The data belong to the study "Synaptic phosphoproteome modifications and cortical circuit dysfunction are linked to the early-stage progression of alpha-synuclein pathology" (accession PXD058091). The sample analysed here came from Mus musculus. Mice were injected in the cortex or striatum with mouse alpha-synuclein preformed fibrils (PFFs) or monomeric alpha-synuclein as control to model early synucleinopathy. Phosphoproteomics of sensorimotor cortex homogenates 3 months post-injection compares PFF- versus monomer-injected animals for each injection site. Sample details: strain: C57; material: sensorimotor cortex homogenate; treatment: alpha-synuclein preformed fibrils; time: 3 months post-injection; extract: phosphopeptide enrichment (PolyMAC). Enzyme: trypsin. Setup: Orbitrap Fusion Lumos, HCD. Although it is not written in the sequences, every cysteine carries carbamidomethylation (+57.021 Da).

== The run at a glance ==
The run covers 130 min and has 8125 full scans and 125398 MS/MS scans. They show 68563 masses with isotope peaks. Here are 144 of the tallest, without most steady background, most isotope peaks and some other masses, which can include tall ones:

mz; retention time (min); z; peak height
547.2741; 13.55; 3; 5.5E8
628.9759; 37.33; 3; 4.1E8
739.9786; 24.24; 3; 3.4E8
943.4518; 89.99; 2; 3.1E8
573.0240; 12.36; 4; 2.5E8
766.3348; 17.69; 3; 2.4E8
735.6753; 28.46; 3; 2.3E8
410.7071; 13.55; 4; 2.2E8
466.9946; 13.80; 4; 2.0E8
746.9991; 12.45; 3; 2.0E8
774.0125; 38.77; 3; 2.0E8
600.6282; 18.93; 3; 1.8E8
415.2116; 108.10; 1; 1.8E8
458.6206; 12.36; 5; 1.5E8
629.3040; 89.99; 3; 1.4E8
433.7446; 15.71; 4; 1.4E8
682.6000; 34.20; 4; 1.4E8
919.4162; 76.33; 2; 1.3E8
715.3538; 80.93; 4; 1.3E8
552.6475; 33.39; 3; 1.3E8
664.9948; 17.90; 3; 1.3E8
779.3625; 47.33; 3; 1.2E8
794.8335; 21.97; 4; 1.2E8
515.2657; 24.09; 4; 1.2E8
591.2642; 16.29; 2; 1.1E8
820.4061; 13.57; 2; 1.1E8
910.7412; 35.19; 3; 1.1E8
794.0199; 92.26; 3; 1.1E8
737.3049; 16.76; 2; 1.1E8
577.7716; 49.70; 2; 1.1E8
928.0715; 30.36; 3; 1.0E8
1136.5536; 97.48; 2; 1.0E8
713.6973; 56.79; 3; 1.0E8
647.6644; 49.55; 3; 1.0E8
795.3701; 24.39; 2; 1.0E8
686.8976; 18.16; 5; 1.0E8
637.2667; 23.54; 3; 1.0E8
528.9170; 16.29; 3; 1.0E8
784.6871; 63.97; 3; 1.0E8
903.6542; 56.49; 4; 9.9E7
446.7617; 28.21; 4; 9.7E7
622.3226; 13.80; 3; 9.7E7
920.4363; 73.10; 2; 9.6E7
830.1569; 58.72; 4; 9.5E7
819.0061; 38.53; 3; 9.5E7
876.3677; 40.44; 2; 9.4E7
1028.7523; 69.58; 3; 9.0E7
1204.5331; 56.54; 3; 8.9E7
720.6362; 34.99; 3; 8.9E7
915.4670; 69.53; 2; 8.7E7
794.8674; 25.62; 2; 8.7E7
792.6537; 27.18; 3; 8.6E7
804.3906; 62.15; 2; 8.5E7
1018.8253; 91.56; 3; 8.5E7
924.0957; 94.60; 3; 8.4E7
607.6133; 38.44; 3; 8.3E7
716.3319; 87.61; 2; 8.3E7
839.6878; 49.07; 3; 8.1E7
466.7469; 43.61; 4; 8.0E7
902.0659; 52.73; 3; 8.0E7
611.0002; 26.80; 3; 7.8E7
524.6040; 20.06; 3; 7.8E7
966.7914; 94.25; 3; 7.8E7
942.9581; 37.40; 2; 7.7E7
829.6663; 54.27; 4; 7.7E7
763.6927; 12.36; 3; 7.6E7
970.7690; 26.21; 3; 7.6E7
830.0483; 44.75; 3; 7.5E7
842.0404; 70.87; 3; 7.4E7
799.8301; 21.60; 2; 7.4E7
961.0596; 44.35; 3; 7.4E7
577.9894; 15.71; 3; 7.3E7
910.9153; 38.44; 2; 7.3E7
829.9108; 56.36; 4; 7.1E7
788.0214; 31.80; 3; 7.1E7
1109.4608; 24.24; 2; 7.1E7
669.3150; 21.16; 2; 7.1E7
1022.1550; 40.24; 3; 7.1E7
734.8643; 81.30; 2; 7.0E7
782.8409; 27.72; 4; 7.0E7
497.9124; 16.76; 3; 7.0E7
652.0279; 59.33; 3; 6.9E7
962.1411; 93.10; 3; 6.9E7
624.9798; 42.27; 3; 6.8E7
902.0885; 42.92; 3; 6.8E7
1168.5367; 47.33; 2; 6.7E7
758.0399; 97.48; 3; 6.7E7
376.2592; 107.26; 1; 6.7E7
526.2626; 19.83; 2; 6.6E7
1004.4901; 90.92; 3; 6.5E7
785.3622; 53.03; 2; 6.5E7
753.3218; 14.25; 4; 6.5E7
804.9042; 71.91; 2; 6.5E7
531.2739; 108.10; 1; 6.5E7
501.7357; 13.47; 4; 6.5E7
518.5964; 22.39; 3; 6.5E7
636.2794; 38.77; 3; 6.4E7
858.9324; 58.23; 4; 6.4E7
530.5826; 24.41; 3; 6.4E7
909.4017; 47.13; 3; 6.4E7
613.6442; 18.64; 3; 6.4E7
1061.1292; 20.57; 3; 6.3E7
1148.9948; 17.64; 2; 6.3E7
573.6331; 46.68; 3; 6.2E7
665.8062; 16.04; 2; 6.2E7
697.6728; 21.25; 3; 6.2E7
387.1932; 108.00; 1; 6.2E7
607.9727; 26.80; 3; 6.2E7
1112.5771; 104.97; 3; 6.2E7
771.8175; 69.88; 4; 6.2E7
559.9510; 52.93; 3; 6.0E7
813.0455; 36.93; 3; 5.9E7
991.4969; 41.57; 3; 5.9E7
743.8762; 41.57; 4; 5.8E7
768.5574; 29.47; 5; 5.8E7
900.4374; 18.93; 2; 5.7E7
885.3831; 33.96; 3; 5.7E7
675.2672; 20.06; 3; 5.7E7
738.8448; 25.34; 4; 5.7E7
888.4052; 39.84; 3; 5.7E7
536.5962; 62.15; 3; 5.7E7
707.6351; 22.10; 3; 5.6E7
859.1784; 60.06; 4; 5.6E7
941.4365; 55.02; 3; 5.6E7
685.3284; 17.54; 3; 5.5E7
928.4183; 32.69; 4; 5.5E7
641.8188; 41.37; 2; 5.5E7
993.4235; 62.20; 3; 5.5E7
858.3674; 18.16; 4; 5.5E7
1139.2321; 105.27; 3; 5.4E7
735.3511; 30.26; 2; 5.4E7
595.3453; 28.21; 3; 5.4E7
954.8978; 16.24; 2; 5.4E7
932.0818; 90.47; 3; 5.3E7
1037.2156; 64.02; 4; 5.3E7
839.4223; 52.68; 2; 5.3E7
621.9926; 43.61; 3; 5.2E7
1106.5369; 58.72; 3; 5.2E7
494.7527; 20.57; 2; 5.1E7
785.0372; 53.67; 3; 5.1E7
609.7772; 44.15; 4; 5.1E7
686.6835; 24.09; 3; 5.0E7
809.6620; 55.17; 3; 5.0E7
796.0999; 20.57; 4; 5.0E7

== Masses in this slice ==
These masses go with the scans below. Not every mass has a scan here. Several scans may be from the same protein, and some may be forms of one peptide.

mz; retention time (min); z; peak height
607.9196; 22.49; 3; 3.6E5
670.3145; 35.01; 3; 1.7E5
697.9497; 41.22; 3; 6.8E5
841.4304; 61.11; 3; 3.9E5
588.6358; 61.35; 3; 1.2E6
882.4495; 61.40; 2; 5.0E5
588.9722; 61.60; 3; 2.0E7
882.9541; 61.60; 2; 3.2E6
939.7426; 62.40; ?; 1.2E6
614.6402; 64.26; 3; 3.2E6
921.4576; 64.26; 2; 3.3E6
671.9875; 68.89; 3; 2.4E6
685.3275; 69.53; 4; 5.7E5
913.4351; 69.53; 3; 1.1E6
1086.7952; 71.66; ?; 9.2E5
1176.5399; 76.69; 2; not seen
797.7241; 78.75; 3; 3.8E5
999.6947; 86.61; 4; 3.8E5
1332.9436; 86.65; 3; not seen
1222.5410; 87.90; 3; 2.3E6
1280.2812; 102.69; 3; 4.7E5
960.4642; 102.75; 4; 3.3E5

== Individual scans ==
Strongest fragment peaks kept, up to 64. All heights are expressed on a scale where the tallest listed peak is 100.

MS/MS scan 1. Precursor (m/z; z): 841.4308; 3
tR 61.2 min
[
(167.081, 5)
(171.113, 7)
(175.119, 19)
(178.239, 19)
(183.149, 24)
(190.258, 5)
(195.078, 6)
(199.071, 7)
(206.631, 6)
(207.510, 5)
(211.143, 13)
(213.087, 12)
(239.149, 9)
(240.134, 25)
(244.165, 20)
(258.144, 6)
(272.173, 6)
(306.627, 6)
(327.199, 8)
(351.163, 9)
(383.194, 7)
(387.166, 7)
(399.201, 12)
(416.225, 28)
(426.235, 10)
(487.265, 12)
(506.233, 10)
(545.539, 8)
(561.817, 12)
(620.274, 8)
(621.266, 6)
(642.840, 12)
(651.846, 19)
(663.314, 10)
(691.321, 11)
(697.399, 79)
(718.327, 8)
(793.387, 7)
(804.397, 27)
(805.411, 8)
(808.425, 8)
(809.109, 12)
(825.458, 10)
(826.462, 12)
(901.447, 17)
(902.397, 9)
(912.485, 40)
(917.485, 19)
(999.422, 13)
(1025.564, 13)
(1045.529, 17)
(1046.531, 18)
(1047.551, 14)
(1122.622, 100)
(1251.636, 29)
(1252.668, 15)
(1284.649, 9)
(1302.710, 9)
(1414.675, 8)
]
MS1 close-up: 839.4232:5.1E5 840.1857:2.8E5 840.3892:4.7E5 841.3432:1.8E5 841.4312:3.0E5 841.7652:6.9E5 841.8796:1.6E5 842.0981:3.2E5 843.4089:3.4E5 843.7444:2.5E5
Annotated peaks: y1 +R = 175.119; y4 +PGS = 416.225; y5 +A = 487.265; y7 +PL = 697.399; y8 +Q = 825.458; y9 +S = 912.485; y10 +L = 1025.564; y11 +P = 1122.622; y11++ = 561.817; b2 +GL = 171.113; y4-NH3 = 399.201; y8-NH3 = 808.425; b3-H3PO4 = 240.134; b5-H3PO4 = 506.233; b6-H3PO4 = 620.274; b7-H3PO4 = 691.321; b8-H3PO4 = 804.397; b9-H3PO4 = 917.485; b12-H3PO4++ = 651.846; int(PL-CO) = 183.149; int(PL) = 211.143; int(KE) = 258.144; int(PLSQ) = 426.235
Peptide matches:
  GLS(ph)EHNALLQKEPLSQPLAPGSR, probability 99%
Protein: Voltage-dependent N-type calcium channel subunit alpha-1B (Cacna1b, O55017)

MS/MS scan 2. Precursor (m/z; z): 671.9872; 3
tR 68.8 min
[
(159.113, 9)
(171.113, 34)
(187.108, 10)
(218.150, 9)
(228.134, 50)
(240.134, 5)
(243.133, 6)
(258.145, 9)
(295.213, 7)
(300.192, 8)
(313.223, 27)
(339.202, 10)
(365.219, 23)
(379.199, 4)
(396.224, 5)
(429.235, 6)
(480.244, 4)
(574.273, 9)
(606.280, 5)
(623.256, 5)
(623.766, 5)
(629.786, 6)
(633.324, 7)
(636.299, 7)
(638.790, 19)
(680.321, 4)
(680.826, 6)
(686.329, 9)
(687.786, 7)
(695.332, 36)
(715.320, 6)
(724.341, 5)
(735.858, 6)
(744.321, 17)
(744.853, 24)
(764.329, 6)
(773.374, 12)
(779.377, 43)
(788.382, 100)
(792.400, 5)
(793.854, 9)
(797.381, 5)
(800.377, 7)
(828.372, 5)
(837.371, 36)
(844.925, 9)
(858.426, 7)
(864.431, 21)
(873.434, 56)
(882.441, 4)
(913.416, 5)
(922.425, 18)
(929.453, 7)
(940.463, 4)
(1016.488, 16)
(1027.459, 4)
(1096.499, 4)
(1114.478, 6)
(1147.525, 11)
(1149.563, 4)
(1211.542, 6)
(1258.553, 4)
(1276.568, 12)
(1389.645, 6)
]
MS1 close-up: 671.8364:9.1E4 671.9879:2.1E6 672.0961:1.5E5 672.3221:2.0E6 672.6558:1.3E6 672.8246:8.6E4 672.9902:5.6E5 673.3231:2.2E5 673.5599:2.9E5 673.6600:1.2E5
Annotated peaks: y2 +AK = 218.150; y3 +F = 365.219; y4 +D = 480.244; y10++ = 623.256; y12++ +LE = 744.321; y13++ +V = 793.854; y14++ +S = 837.371; y16++ +GI = 922.425; b2 +GL = 171.113; b3 +G = 228.134; b13++ = 724.341; y6-H3PO4 = 636.299; y7-H3PO4 = 792.400; y8-H3PO4 = 929.453; y9-H3PO4 = 1016.488; y10-H3PO4 = 1147.525; y10-H3PO4++ = 574.273; y11-H3PO4 = 1276.568; y11-H3PO4++ = 638.790; y12-H3PO4 = 1389.645; y12-H3PO4++ = 695.332; y14-H3PO4++ = 788.382; y14-H2O++ = 828.372; y15-H3PO4++ = 844.925; y16-H3PO4++ = 873.434; y16-H2O++ = 913.416; int(SV-CO) = 159.113; int(SV) = 187.108; int(GIS-H2O) = 240.134; int(LE) = 243.133; int(GIS) = 258.145; int(ISV) = 300.192; int(SVLE) = 429.235
Peptide matches:
  GLGISVLEMSHRS(ph)SDFAK, probability 65%
  GLGISVLEMSHRSS(ph)DFAK, probability 30%
Localization is not certain.
Protein: Phosphoserine aminotransferase (Psat1, Q99K85)

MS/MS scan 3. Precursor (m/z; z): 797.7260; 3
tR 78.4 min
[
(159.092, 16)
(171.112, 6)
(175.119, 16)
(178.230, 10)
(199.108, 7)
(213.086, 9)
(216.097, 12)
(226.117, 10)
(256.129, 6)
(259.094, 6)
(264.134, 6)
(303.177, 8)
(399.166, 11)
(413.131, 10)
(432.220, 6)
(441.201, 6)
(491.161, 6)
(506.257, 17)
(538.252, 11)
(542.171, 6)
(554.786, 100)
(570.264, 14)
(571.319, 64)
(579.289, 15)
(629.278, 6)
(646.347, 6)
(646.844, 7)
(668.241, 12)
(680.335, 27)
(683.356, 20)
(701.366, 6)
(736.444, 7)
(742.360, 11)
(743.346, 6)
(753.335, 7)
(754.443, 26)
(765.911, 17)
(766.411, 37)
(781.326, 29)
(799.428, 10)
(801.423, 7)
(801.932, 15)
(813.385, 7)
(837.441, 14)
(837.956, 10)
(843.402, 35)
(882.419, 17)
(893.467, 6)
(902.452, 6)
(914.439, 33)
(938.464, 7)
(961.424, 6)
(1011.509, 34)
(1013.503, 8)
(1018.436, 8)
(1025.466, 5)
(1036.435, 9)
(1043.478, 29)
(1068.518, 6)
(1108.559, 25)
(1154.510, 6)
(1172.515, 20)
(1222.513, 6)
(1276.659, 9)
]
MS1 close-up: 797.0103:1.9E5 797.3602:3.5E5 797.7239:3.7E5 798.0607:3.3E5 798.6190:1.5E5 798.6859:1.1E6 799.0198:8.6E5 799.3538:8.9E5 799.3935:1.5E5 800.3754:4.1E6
Annotated peaks: y1 +R = 175.119; y5 = 571.319; y7 +LD = 799.428; y9 +PD = 1011.509; y9++ = 506.257; y10 +P = 1108.559; y10++ = 554.786; y12 +PA = 1276.659; b2 +SQ = 216.097; int(PDLD) = 441.201; int(PPDLD) = 538.252
Peptide matches:
  SQPPSPGLIAS(ph)PAPPDLDPEAVR, probability 60%
  SQPPS(ph)PGLIASPAPPDLDPEAVR, probability 25%
Localization is not certain.
Protein: Rootletin (Crocc, Q8CJ40)

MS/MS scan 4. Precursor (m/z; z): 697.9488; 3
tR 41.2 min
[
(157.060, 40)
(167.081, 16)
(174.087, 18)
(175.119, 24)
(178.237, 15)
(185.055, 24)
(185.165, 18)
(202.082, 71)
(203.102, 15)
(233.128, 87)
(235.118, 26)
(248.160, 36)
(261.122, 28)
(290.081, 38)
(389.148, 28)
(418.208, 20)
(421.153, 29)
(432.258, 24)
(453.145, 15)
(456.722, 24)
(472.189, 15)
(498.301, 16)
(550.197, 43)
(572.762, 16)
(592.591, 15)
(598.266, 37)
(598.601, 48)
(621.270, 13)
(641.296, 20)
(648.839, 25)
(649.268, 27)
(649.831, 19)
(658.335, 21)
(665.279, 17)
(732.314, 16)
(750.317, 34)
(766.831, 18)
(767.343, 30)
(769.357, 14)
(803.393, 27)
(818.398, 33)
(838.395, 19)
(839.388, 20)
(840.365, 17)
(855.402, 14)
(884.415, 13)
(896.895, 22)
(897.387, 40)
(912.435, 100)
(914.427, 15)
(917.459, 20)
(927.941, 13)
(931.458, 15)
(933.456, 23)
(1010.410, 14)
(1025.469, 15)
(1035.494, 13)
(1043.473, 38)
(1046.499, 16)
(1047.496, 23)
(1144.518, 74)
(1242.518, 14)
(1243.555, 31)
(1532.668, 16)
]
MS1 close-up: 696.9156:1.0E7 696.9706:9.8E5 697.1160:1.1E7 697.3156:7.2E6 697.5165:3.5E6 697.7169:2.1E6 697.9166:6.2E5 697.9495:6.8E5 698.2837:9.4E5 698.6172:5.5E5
Annotated peaks: y2 +TK = 248.160; y4 +HI = 498.301; y5 +C = 658.335; y8 +GS(ph)Q = 1010.410; b2 +SN = 202.082; y6-NH3 = 769.357; y8-H3PO4 = 912.435; y8-H3PO4++ = 456.722; y9-H3PO4 = 1043.473; y10-H3PO4 = 1144.518; y10-H3PO4++ = 572.762; y13-H3PO4 = 1532.668; y13-H3PO4++ = 766.831; y15-H3PO4++ = 896.895; b2-NH3 = 185.055; a2 = 174.087; int(CEV) = 389.148; int(PYC) = 421.153; int(YCE) = 453.145; int(PYCE) = 550.197; int(PYCEV) = 649.268
Peptide matches:
  SNPYCEVTMGS(ph)QCHITK, probability 99%
Protein: Intersectin-1 (Itsn1, Q9Z0R4)

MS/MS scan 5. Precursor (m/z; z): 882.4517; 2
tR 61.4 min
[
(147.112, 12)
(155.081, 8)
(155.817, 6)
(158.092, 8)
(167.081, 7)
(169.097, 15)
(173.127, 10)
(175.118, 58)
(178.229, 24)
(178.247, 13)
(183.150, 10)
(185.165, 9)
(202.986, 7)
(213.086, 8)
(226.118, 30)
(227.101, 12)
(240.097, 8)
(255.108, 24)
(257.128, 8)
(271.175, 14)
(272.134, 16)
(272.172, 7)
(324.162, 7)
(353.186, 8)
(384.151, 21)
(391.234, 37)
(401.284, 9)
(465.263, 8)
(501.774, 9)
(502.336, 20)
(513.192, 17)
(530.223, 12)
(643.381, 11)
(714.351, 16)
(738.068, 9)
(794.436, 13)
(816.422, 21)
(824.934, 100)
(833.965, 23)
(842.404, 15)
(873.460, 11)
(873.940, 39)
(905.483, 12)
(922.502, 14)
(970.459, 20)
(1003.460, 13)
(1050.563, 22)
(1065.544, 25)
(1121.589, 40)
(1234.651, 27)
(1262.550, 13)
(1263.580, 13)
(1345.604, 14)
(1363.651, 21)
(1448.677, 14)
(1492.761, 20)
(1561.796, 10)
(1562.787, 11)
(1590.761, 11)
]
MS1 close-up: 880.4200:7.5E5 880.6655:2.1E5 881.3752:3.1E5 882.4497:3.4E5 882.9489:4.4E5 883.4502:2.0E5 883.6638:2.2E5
Annotated peaks: y1 +R = 175.118; y3 +IL = 401.284; y4 +T = 502.336; y6 +YE = 794.436; y7 +Q = 922.502; y8 +Q = 1050.563; y9 +A = 1121.589; y12 +EEL = 1492.761; y13++ +R = 824.934; b2 +DR = 272.134; b4 +EE = 530.223; b6 +LA = 714.351; b7 +Q = 842.404; b8 +Q = 970.459; b10 +YE = 1262.550; y1-NH3 = 158.092; y2-NH3 = 271.175; y7-NH3 = 905.483; y13-NH3++ = 816.422; b2-NH3 = 255.108; b3-NH3 = 384.151; b4-NH3 = 513.192; b11-H2O = 1345.604; p-H2O++ = 873.460; p-NH3++ = 873.940
Peptide matches:
  DREELAQQYETILR, probability 99%
Protein: Synaptic vesicle glycoprotein 2A (Sv2a, Q9JIS5)

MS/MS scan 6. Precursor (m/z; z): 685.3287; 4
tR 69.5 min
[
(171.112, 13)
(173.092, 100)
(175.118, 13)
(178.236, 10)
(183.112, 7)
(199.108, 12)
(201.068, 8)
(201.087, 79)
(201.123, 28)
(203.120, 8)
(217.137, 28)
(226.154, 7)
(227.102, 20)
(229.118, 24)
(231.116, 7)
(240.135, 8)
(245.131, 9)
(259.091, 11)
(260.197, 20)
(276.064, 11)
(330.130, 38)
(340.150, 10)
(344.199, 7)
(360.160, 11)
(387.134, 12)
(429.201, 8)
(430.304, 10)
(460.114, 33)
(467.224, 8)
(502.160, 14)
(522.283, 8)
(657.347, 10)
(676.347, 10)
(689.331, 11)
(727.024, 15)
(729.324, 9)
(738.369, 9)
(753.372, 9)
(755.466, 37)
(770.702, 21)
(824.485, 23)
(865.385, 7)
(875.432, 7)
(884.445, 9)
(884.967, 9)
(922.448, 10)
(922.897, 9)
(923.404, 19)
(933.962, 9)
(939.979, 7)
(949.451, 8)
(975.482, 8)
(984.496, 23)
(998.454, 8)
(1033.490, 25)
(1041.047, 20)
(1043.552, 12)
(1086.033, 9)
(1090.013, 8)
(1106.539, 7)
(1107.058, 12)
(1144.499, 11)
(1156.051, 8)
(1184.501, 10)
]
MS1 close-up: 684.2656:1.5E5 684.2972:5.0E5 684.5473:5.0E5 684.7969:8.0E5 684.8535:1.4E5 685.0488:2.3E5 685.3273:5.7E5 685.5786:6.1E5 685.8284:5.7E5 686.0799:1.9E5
Annotated peaks: y2 +LK = 260.197; y4 +AV = 430.304; y7 +PLD = 755.466; y18++ = 1033.490; y18+++ = 689.331; y19+++ +L = 727.024; y20+++ +M = 770.702; b2 +AE = 201.087; b3 +E = 330.130; b4 +V = 429.201; y8-H3PO4 = 824.485; y13-H2O++ = 738.369; y18-H3PO4++ = 984.496; y19-H3PO4++ = 1041.047; a2 = 173.092; int(AV) = 171.112; int(EV-CO) = 201.123; int(VM-CO) = 203.120; int(ML-CO) = 217.137; int(EV) = 229.118; int(VM) = 231.116; int(ML) = 245.131; int(EE) = 259.091; int(VML) = 344.199; int(EVM) = 360.160
Peptide matches:
  AEEVMLAEEDKNAEEKS(ph)PLDAVLK, probability 90%
Protein: a variant or close relative of Voltage-dependent N-type calcium channel subunit alpha-1B (Cacna1b, O55017)

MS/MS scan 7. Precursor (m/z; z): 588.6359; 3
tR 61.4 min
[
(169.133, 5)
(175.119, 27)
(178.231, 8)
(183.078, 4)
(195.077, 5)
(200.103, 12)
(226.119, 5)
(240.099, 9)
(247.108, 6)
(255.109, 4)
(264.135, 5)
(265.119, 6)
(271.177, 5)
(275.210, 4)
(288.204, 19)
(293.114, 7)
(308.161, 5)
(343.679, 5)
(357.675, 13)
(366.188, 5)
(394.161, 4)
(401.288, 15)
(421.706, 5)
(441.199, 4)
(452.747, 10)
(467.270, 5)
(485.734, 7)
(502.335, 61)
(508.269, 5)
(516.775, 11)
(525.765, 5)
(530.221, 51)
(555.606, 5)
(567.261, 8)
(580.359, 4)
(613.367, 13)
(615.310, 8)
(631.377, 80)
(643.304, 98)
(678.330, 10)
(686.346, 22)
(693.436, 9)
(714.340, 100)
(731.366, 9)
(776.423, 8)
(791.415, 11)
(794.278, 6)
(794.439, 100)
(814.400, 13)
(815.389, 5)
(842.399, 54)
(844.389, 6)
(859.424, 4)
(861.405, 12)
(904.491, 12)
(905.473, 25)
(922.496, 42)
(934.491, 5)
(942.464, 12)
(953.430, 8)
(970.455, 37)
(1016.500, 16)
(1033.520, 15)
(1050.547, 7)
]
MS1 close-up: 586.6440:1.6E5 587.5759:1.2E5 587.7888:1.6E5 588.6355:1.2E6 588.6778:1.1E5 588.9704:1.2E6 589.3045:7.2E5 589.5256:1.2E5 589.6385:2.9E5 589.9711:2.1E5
The same neutral mass as scan 5, at another charge and at about the same time. Recurring here: that scan's b7, b8, y1, y3, y4, y6, y7 and y8.
Annotated peaks: y1 +R = 175.119; y2 +L = 288.204; y3 +I = 401.288; y4 +T = 502.335; y5 +E = 631.377; y6 +Y = 794.439; y7 +Q = 922.496; y8 +Q = 1050.547; b4 = 530.221; b5 +L = 643.304; b6 +A = 714.340; b6++ = 357.675; b7 +Q = 842.399; b7++ = 421.706; b8 +Q = 970.455; b8++ = 485.734; b9++ +Y = 567.261; y2-NH3 = 271.177; y5-H2O = 613.367; y6-H2O = 776.423; y7-H2O = 904.491; y7-NH3 = 905.473; y7-H2O++ = 452.747; y8-NH3 = 1033.520; y8-H2O++ = 516.775; b2-NH3 = 255.109; b8-NH3 = 953.430; a5 = 615.310; a6 = 686.346; a7 = 814.400; a8 = 942.464; int(AQ) = 200.103; int(YE-CO) = 265.119; int(YE) = 293.114; int(YET) = 394.161
Peptide matches:
  DREELAQQYETILR, probability 99%
Protein: Synaptic vesicle glycoprotein 2A (Sv2a, Q9JIS5)

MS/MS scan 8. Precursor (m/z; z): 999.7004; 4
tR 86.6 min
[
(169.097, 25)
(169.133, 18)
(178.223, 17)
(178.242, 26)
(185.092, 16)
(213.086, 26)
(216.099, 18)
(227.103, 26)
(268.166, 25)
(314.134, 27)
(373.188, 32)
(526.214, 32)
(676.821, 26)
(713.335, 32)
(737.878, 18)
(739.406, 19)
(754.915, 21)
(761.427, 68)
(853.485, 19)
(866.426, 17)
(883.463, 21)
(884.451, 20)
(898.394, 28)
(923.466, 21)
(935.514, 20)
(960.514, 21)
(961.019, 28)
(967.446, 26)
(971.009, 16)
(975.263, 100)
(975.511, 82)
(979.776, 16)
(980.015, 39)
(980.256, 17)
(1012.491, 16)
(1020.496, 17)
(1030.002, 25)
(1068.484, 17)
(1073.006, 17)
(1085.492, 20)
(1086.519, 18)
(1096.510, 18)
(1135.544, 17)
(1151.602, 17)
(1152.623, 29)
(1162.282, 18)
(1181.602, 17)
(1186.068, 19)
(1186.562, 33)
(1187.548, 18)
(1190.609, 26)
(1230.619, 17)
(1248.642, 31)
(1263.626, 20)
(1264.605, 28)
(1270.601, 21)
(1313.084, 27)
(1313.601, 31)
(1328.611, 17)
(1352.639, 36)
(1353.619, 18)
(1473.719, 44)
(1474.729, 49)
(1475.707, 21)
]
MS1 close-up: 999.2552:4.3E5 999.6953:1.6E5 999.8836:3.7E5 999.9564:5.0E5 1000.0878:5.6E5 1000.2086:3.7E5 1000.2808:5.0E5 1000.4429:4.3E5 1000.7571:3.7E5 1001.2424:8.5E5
Annotated peaks: y6 = 713.335; y8 +AV = 883.463; y9 +E = 1012.491; y12 +PDQ = 1352.639; y12++ = 676.821; b9 = 884.451; b12 +PAV = 1151.602; b13 +P = 1248.642; y8-NH3 = 866.426
Peptide matches:
  GPSPLVTMTPAVPAVT(ph)PVDEESSDGEPDQEAVQSSTYK, probability 45%
  GPSPLVTMTPAVPAVTPVDEES(ph)SDGEPDQEAVQSSTYK, probability 10%
  GPSPLVTMTPAVPAVTPVDEESS(ph)DGEPDQEAVQSSTYK, probability 5%
  none of these, probability 40%
Localization is not certain.
Protein: a variant or close relative of Serine/threonine-protein kinase SIK3 (Sik3, Q6P4S6), if the peptide is right

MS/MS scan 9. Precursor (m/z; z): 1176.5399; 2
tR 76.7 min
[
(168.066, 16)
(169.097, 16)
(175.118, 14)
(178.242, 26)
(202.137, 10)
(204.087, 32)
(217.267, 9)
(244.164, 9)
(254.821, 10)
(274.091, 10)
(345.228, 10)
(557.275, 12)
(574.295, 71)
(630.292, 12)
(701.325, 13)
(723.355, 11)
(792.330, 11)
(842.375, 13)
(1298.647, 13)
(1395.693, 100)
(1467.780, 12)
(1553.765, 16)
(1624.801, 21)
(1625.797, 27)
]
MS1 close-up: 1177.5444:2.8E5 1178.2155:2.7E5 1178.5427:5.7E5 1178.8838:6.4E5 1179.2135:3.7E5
Annotated peaks: y1 +R = 175.118; y5 = 574.295; y12 = 1298.647; y13 +P = 1395.693; y15 +SA = 1553.765; y16 +A = 1624.801; b6-H3PO4 = 630.292; b7-H3PO4 = 701.325; int(AP) = 169.097; y16 13C = 1625.797
Peptide matches:
  AQS(ph)FDVASAPPAAEWAVPQSSR, probability 90%
Protein: Intersectin-1 (Itsn1, Q9Z0R4)

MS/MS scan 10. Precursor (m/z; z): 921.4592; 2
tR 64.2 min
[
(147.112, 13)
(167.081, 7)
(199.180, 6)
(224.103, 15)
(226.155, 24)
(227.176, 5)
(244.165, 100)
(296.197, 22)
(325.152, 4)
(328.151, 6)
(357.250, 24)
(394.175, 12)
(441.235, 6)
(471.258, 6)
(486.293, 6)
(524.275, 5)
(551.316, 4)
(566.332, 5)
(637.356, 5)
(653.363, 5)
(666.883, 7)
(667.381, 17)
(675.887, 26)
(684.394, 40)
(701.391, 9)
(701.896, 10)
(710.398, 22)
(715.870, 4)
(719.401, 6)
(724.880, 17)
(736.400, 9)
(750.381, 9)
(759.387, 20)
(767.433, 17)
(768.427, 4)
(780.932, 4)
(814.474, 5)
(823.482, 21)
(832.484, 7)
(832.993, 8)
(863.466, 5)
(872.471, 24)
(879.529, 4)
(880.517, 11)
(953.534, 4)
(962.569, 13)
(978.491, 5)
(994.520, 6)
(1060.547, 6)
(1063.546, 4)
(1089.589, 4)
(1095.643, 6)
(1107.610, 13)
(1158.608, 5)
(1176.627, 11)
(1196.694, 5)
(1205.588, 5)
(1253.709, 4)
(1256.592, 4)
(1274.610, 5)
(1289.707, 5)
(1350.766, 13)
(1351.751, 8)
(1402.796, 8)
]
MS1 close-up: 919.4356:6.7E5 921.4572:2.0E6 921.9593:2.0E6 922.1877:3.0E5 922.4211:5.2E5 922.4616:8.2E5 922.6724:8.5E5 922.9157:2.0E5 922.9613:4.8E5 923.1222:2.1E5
Annotated peaks: y1 +K = 147.112; y2 +P = 244.165; y3 +L = 357.250; y4 +E = 486.293; y6 +PT = 684.394; y8 +IT(ph) = 978.491; y13++ = 724.880; b2 +LL = 227.176; b3 +S(ph) = 394.175; y2-H2O = 226.155; y7-H3PO4 = 767.433; y8-H3PO4 = 880.517; y10-H3PO4 = 1095.643; y11-H3PO4 = 1196.694; y12-H3PO4 = 1253.709; y13-H3PO4 = 1350.766; y13-H3PO4++ = 675.887; y13-H2O++ = 715.870; y14-H3PO4++ = 759.387; b3-H3PO4 = 296.197; b6-H3PO4 = 551.316; b9-H3PO4 = 879.529; b10-H3PO4 = 1060.547; a2 = 199.180; p-H3PO4++ = 872.471; int(PTE) = 328.151; int(PTEL) = 441.235; int(PGTSK) = 471.258
Peptide matches:
  LLS(ph)PGTSKIT(ph)PTELPK, probability 99%
Protein: Intersectin-1 (Itsn1, Q9Z0R4)

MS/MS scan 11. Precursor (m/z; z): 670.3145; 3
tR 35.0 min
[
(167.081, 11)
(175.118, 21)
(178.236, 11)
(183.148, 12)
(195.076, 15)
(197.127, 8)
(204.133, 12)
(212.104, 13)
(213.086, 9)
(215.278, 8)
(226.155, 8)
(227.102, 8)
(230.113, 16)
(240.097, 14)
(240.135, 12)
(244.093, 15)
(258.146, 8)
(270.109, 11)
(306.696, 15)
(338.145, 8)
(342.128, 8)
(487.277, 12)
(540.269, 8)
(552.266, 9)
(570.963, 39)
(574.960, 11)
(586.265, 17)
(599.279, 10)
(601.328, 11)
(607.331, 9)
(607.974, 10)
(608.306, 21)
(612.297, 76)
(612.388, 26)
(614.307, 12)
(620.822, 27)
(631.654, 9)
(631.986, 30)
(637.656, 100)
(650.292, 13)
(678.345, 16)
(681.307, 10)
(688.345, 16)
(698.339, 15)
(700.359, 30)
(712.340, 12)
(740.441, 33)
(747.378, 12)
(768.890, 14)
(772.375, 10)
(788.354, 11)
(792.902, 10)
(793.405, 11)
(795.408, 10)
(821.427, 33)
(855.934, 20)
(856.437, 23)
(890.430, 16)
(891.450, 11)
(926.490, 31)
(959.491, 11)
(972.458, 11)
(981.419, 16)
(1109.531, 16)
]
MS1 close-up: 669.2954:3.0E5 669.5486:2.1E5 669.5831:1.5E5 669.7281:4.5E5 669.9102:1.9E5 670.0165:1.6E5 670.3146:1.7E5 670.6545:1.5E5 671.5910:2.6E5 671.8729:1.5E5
Annotated peaks: y1 +R = 175.118; y6 = 612.388; y6++ = 306.696; y8 +GA = 740.441; y10 +AD = 926.490; y12++ +RM = 607.331; y14++ +GE = 700.359; y16++ +GK = 792.902; y17++ +G = 821.427; y18-H3PO4++ = 855.934; b3-H3PO4 = 270.109; b12-H3PO4++ = 586.265; b14-H3PO4++ = 650.292; p-H3PO4+++ = 637.656; int(ADG) = 244.093; y16++ 13C = 793.405; y18-H3PO4++ 13C = 856.437
Peptide matches:
  AES(ph)GGKGERMADGAPLAGVR, probability 90%
Protein: Synaptic vesicle glycoprotein 2A (Sv2a, Q9JIS5)

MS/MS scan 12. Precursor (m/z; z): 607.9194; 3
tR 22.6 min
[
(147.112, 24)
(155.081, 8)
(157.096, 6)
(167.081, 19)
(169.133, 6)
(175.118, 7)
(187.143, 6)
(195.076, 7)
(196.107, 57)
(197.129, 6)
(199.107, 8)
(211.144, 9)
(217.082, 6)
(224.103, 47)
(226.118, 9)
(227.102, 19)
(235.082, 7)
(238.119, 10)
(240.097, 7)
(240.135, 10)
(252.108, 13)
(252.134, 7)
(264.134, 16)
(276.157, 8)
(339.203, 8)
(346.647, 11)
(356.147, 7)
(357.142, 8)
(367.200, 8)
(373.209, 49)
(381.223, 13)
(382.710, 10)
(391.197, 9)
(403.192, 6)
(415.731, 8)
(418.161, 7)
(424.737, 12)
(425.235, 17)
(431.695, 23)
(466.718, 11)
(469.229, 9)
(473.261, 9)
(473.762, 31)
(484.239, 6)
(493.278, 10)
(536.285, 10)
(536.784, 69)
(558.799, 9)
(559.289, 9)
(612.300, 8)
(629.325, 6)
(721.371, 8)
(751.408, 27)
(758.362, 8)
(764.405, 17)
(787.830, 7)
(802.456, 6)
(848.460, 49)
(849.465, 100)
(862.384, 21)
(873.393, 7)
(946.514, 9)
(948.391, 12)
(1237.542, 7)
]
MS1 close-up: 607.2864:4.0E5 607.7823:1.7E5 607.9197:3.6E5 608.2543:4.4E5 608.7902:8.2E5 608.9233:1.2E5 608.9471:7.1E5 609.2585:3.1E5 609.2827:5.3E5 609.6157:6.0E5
Annotated peaks: y1 +K = 147.112; y2 +E = 276.157; y3 +P = 373.209; y5 +QQ = 629.325; y6 +E = 758.362; y7 +D = 873.393; b2 +LP = 211.144; b4 +EE = 469.229; y4-NH3 = 484.239; y5-NH3 = 612.300
Peptide matches:
  LPEEPS(ph)SEDEQQPEK, probability 50%
  LPEEPSS(ph)EDEQQPEK, probability 35%
Localization is not certain.
Protein: Intersectin-1 (Itsn1, Q9Z0R4)

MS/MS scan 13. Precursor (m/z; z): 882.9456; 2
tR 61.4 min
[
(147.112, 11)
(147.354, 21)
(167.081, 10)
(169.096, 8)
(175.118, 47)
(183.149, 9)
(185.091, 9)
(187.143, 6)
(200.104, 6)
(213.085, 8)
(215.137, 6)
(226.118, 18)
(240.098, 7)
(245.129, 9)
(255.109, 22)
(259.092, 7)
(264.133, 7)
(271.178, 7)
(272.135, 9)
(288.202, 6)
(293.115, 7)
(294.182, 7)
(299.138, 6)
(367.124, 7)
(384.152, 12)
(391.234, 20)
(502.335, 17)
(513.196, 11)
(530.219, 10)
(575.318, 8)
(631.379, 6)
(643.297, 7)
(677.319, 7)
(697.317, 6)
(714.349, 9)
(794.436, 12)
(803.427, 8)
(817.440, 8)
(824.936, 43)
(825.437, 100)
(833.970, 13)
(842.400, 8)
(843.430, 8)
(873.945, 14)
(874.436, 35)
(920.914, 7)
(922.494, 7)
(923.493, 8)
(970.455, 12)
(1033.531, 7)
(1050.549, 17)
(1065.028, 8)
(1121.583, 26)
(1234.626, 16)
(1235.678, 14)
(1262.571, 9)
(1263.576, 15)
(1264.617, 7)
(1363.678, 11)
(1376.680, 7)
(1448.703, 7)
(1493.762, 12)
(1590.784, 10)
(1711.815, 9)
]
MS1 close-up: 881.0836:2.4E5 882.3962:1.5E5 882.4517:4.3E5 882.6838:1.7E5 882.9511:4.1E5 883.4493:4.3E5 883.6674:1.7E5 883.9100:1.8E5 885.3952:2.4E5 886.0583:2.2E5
Annotated peaks: y1 +R = 175.118; y2 +L = 288.202; y4 +TI = 502.335; y5 +E = 631.379; y6 +Y = 794.436; y7 +Q = 922.494; y8 +Q = 1050.549; y9 +A = 1121.583; y13++ = 824.936; b2 +DR = 272.135; b4 +EE = 530.219; b5 +L = 643.297; b6 +A = 714.349; b7 +Q = 842.400; b8 +Q = 970.455; b10 +YE = 1262.571; y2-NH3 = 271.178; y8-NH3 = 1033.531; b2-NH3 = 255.109; b3-NH3 = 384.152; b4-NH3 = 513.196; b6-NH3 = 697.317; p-NH3++ = 873.945; y13++ 13C = 825.437; y7 13C = 923.493; b10 13C = 1263.576
Peptide matches:
  DREELAQQYETILR selected as M+1, probability 90%
Protein: Synaptic vesicle glycoprotein 2A (Sv2a, Q9JIS5)

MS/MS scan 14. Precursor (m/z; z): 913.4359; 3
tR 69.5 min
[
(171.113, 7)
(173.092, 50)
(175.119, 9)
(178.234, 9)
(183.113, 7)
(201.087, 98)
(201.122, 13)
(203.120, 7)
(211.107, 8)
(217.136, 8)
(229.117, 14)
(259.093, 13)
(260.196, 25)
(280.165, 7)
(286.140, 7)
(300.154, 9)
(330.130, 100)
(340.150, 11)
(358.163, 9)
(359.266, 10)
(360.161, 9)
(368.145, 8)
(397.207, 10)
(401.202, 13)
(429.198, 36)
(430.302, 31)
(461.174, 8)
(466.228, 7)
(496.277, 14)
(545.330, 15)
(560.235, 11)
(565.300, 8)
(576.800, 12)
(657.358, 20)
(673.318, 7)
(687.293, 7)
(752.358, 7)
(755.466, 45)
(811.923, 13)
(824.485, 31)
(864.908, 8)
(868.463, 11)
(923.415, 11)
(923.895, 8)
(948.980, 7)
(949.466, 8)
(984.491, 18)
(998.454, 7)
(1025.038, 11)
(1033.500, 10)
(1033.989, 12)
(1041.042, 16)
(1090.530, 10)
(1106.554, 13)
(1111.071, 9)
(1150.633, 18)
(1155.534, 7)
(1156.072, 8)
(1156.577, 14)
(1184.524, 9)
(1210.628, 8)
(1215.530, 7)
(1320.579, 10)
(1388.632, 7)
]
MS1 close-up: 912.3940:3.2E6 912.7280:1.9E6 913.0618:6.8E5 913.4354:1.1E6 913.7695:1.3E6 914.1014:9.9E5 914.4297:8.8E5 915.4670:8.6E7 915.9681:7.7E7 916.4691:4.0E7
Same neutral mass as scan 6, at another charge and at about the same time. The peaks in common include scan 6's b2, b3, b4, y2, y4, y7 and y18++.
Annotated peaks: y2 +LK = 260.196; y3 +V = 359.266; y4 +A = 430.302; y5 +D = 545.330; y7 +PL = 755.466; y18++ = 1033.500; b2 +AE = 201.087; b3 +E = 330.130; b4 +V = 429.198; b5 +M = 560.235; b6 +L = 673.318; y8-H3PO4 = 824.485; y17-H3PO4++ = 948.980; y18-H3PO4++ = 984.491; y19-H3PO4++ = 1041.042; y20-H3PO4++ = 1106.554; a2 = 173.092; a4 = 401.202; int(AV) = 171.113; int(EV-CO) = 201.122; int(EV-H2O) = 211.107; int(EV) = 229.117; int(EE) = 259.093; int(DAV) = 286.140; int(LDA) = 300.154; int(EEV-H2O) = 340.150; int(EEV) = 358.163; int(EVM) = 360.161; int(PLDA) = 397.207; int(PLDAV) = 496.277
Peptide matches:
  AEEVMLAEEDKNAEEKS(ph)PLDAVLK, probability 99%
Protein: a variant or close relative of Voltage-dependent N-type calcium channel subunit alpha-1B (Cacna1b, O55017)

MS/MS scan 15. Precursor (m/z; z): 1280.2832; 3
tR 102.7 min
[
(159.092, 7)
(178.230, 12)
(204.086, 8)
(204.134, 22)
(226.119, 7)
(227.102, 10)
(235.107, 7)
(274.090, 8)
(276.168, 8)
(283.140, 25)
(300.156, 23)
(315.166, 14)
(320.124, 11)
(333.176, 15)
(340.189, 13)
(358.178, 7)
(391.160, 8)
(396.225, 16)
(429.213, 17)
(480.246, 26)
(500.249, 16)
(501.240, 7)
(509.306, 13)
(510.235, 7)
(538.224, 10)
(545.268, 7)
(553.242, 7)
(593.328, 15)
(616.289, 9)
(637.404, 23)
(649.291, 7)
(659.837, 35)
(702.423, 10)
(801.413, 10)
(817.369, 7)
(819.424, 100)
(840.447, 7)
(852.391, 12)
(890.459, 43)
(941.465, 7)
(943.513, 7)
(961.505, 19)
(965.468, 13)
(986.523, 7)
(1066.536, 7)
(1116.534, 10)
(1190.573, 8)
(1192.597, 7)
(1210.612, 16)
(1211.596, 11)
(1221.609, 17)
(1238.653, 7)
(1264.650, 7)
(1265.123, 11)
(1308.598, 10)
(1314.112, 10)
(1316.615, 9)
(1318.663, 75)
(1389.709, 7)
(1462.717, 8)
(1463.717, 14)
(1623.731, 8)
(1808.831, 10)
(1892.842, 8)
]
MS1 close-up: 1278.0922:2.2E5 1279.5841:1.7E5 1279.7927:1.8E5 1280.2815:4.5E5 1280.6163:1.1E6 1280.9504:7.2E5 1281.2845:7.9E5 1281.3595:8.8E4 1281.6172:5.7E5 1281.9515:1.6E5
Annotated peaks: y2 +GK = 204.134; y3 +E = 333.176; y4 +F = 480.246; y5 +L = 593.328; y7 +PE = 819.424; y8 +A = 890.459; y9 +A = 961.505; y11 +PY = 1221.609; y12 +P = 1318.663; y12++ = 659.837; y14 +GS = 1462.717; y16 +WC = 1808.831; b3 +IAD = 300.156; b8 = 852.391; b9 +L = 965.468; b29++ = 1623.731; y3-H2O = 315.166; y7-H2O = 801.413; y17-NH3 = 1892.842; y23-H2O++ = 1264.650; y23-NH3++ = 1265.123; b4-H2O = 429.213; int(PE) = 227.102; int(FS) = 235.107; int(PGQ) = 283.140; int(DFG) = 320.124; int(PEL) = 340.189; int(PPY) = 358.178; int(ADFG) = 391.160; int(PGQL) = 396.225; int(PPYAA) = 500.249; int(PGQLL) = 509.306; int(PGQLLK) = 637.404; imm. W = 159.092; y14 13C = 1463.717
Peptide matches:
  IADFGFSNLFT(ph)PGQLLKTWCGSPPYAAPELFEGK, probability 60%
  IADFGFSNLFTPGQLLKT(ph)WCGSPPYAAPELFEGK, probability 25%
Localization is not certain.
Protein: Serine/threonine-protein kinase SIK3 (Sik3, Q6P4S6)

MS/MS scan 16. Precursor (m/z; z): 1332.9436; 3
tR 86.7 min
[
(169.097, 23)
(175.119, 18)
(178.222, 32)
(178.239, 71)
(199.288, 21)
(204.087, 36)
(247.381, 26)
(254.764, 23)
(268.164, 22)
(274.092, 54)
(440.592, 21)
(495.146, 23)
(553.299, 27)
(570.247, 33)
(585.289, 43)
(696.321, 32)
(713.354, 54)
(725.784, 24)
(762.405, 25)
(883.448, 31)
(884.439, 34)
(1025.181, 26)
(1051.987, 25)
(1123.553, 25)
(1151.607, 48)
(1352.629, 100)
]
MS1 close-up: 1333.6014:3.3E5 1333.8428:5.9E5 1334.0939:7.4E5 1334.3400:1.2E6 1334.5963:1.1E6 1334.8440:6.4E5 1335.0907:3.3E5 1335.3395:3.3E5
Annotated peaks: y5 = 585.289; y6 +Q = 713.354; y8 +AV = 883.448; y12 = 1352.629; b9 = 884.439; b12 +PAV = 1151.607; y6-NH3 = 696.321; int(PAV) = 268.164
Peptide matches:
  GPSPLVTMTPAVPAVT(ph)PVDEESSDGEPDQEAVQSSTYK selected as M+1, probability 40%
  GPSPLVTMTPAVPAVTPVDEESS(ph)DGEPDQEAVQSSTYK selected as M+1, probability 10%
  GPSPLVTMTPAVPAVTPVDEES(ph)SDGEPDQEAVQSSTYK selected as M+1, probability 10%
  none of these, probability 40%
Localization is not certain.
Protein: a variant or close relative of Serine/threonine-protein kinase SIK3 (Sik3, Q6P4S6), if the peptide is right

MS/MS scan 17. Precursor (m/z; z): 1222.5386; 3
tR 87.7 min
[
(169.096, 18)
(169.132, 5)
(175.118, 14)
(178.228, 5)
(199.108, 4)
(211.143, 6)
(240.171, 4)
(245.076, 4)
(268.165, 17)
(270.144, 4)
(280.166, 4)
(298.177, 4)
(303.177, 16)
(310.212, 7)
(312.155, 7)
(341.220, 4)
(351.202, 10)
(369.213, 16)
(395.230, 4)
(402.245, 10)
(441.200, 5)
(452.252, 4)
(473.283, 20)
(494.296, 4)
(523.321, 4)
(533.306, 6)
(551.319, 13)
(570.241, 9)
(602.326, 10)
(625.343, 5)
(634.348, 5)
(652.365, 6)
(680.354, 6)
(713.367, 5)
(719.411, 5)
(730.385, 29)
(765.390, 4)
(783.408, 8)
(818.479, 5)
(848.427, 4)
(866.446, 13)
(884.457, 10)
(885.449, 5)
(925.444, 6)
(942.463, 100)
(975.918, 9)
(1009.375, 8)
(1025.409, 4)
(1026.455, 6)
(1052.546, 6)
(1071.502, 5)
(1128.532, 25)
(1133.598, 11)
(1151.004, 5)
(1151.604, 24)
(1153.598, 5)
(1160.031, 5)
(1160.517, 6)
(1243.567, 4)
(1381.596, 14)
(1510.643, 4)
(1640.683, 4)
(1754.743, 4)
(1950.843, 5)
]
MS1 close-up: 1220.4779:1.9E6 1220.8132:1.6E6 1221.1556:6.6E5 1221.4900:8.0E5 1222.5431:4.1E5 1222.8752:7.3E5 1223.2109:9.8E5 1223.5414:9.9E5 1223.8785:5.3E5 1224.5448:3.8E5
Annotated peaks: y1 +R = 175.118; y2 +Q = 303.177; y3 +V = 402.245; y4 +A = 473.283; y5 +E = 602.326; y6 +Q = 730.385; y8 +PD = 942.463; y9 +E = 1071.502; y10 +G = 1128.532; y11 +D = 1243.567; b5 = 452.252; b6 +V = 551.319; b7 +T = 652.365; b8 +M = 783.408; b9 +T = 884.457; b11 +PA = 1052.546; b12 +V = 1151.604; y8-NH3 = 925.444; y18-NH3++ = 1025.409; b6-H2O = 533.306; b8-H2O = 765.390; b9-H2O = 866.446; b12-H2O = 1133.598; a6 = 523.321; int(PA) = 169.096; int(TP) = 199.108; int(PL) = 211.143; int(DE) = 245.076; int(PAV) = 268.165; int(TPA) = 270.144; int(SPL-H2O) = 280.166; int(SPL) = 298.177; int(PLV) = 310.212; int(PVD) = 312.155; int(TPAV) = 369.213; int(PSPL) = 395.230; int(PVDE) = 441.200; int(PSPLV) = 494.296; int(PVDEE) = 570.241
Peptide matches:
  GPSPLVTMTPAVPAVT(ph)PVDEES(ph)SDGEPDQEAVQR, probability 45%
  GPSPLVTMTPAVPAVT(ph)PVDEESS(ph)DGEPDQEAVQR, probability 40%
  GPSPLVTMTPAVPAVTPVDEES(ph)S(ph)DGEPDQEAVQR, probability 10%
Localization is not certain.
Protein: Serine/threonine-protein kinase SIK3 (Sik3, Q6P4S6)

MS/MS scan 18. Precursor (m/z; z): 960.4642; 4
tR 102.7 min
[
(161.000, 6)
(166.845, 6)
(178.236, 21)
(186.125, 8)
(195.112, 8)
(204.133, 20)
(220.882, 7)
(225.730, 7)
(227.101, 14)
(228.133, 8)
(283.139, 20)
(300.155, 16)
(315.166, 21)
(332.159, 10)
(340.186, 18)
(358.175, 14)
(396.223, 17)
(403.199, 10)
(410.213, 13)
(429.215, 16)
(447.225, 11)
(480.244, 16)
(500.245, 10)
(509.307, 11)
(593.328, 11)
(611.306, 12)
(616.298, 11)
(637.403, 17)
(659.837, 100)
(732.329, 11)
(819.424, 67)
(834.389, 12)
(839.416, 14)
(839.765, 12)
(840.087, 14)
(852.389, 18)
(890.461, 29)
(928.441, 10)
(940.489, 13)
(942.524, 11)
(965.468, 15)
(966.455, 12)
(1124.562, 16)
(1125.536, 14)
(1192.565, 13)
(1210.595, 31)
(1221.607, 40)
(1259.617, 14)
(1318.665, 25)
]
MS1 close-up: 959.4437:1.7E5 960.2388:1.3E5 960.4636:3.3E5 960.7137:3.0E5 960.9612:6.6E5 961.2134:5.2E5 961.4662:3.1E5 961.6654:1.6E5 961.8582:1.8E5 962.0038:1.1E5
Annotated peaks: y2 +GK = 204.133; y4 +FE = 480.244; y5 +L = 593.328; y7 +PE = 819.424; y7++ = 410.213; y8 +A = 890.461; y10 +YA = 1124.562; y11 +P = 1221.607; y11++ = 611.306; y12 +P = 1318.665; y12++ = 659.837; b3 +IAD = 300.155; b4 +F = 447.225; b8 = 852.389; b9 +L = 965.468; y3-H2O = 315.166; b4-H2O = 429.215; int(PP) = 195.112; int(PE) = 227.101; int(NL) = 228.133; int(PGQ) = 283.139; int(PYA) = 332.159; int(PEL) = 340.186; int(PPY) = 358.175; int(PGQL) = 396.223; int(PYAA) = 403.199; int(PGQLL) = 509.307; int(PELFE) = 616.298; int(PGQLLK) = 637.403
Peptide matches:
  IADFGFSNLFT(ph)PGQLLKTWCGSPPYAAPELFEGK, probability 60%
  IADFGFSNLFTPGQLLKTWCGS(ph)PPYAAPELFEGK, probability 15%
  IADFGFSNLFTPGQLLKT(ph)WCGSPPYAAPELFEGK, probability 10%
Localization is not certain.
Protein: Serine/threonine-protein kinase SIK3 (Sik3, Q6P4S6)

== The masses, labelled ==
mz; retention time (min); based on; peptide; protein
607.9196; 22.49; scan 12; LPEEPS(ph)SEDEQQPEK (site uncertain); Itsn1
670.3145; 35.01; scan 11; AES(ph)GGKGERMADGAPLAGVR; Sv2a
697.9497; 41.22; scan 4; SNPYCEVTMGS(ph)QCHITK; Itsn1
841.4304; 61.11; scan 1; GLS(ph)EHNALLQKEPLSQPLAPGSR; Cacna1b
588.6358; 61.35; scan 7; DREELAQQYETILR; Sv2a
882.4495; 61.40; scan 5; DREELAQQYETILR; Sv2a
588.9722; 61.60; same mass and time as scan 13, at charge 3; DREELAQQYETILR selected as M+1; Sv2a
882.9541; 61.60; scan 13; DREELAQQYETILR selected as M+1; Sv2a
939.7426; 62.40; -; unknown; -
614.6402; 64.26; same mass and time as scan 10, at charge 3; LLS(ph)PGTSKIT(ph)PTELPK; Itsn1
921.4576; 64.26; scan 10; LLS(ph)PGTSKIT(ph)PTELPK; Itsn1
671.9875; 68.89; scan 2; GLGISVLEMSHRS(ph)SDFAK (site uncertain); Psat1
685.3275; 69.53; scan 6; AEEVMLAEEDKNAEEKS(ph)PLDAVLK; a variant or close relative of Cacna1b
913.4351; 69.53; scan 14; AEEVMLAEEDKNAEEKS(ph)PLDAVLK; a variant or close relative of Cacna1b
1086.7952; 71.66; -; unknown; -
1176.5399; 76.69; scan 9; AQS(ph)FDVASAPPAAEWAVPQSSR; Itsn1
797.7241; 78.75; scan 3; SQPPSPGLIAS(ph)PAPPDLDPEAVR (site uncertain); Crocc
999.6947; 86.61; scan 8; GPSPLVTMTPAVPAVT(ph)PVDEESSDGEPDQEAVQSSTYK (only a guess); a variant or close relative of Sik3, if the peptide is right
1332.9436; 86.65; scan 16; GPSPLVTMTPAVPAVT(ph)PVDEESSDGEPDQEAVQSSTYK selected as M+1 (only a guess); a variant or close relative of Sik3, if the peptide is right
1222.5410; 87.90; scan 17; GPSPLVTMTPAVPAVT(ph)PVDEES(ph)SDGEPDQEAVQR (site uncertain); Sik3
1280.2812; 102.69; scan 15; IADFGFSNLFT(ph)PGQLLKTWCGSPPYAAPELFEGK (site uncertain); Sik3
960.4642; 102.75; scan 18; IADFGFSNLFT(ph)PGQLLKTWCGSPPYAAPELFEGK (site uncertain); Sik3

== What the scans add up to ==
- Scans 1, 6 and 14: 2 peptides of Voltage-dependent N-type calcium channel subunit alpha-1B (Cacna1b, O55017) or of its close relatives.
- Scans 4, 9, 10 and 12: 4 peptides of Intersectin-1 (Itsn1, Q9Z0R4). These scans cover residues 201-222, 329-343, 1128-1143 and 1610-1626 of its 1714 residues.
- Scans 5, 7, 11 and 13: 2 peptides of Synaptic vesicle glycoprotein 2A (Sv2a, Q9JIS5). These scans cover residues 104-123 and 144-157 of its 742 residues.
- Scans 15, 17 and 18: 2 peptides of Serine/threonine-protein kinase SIK3 (Sik3, Q6P4S6). These scans cover residues 204-237 and 570-603 of its 1369 residues. Scans 8 and 16 may belong here too.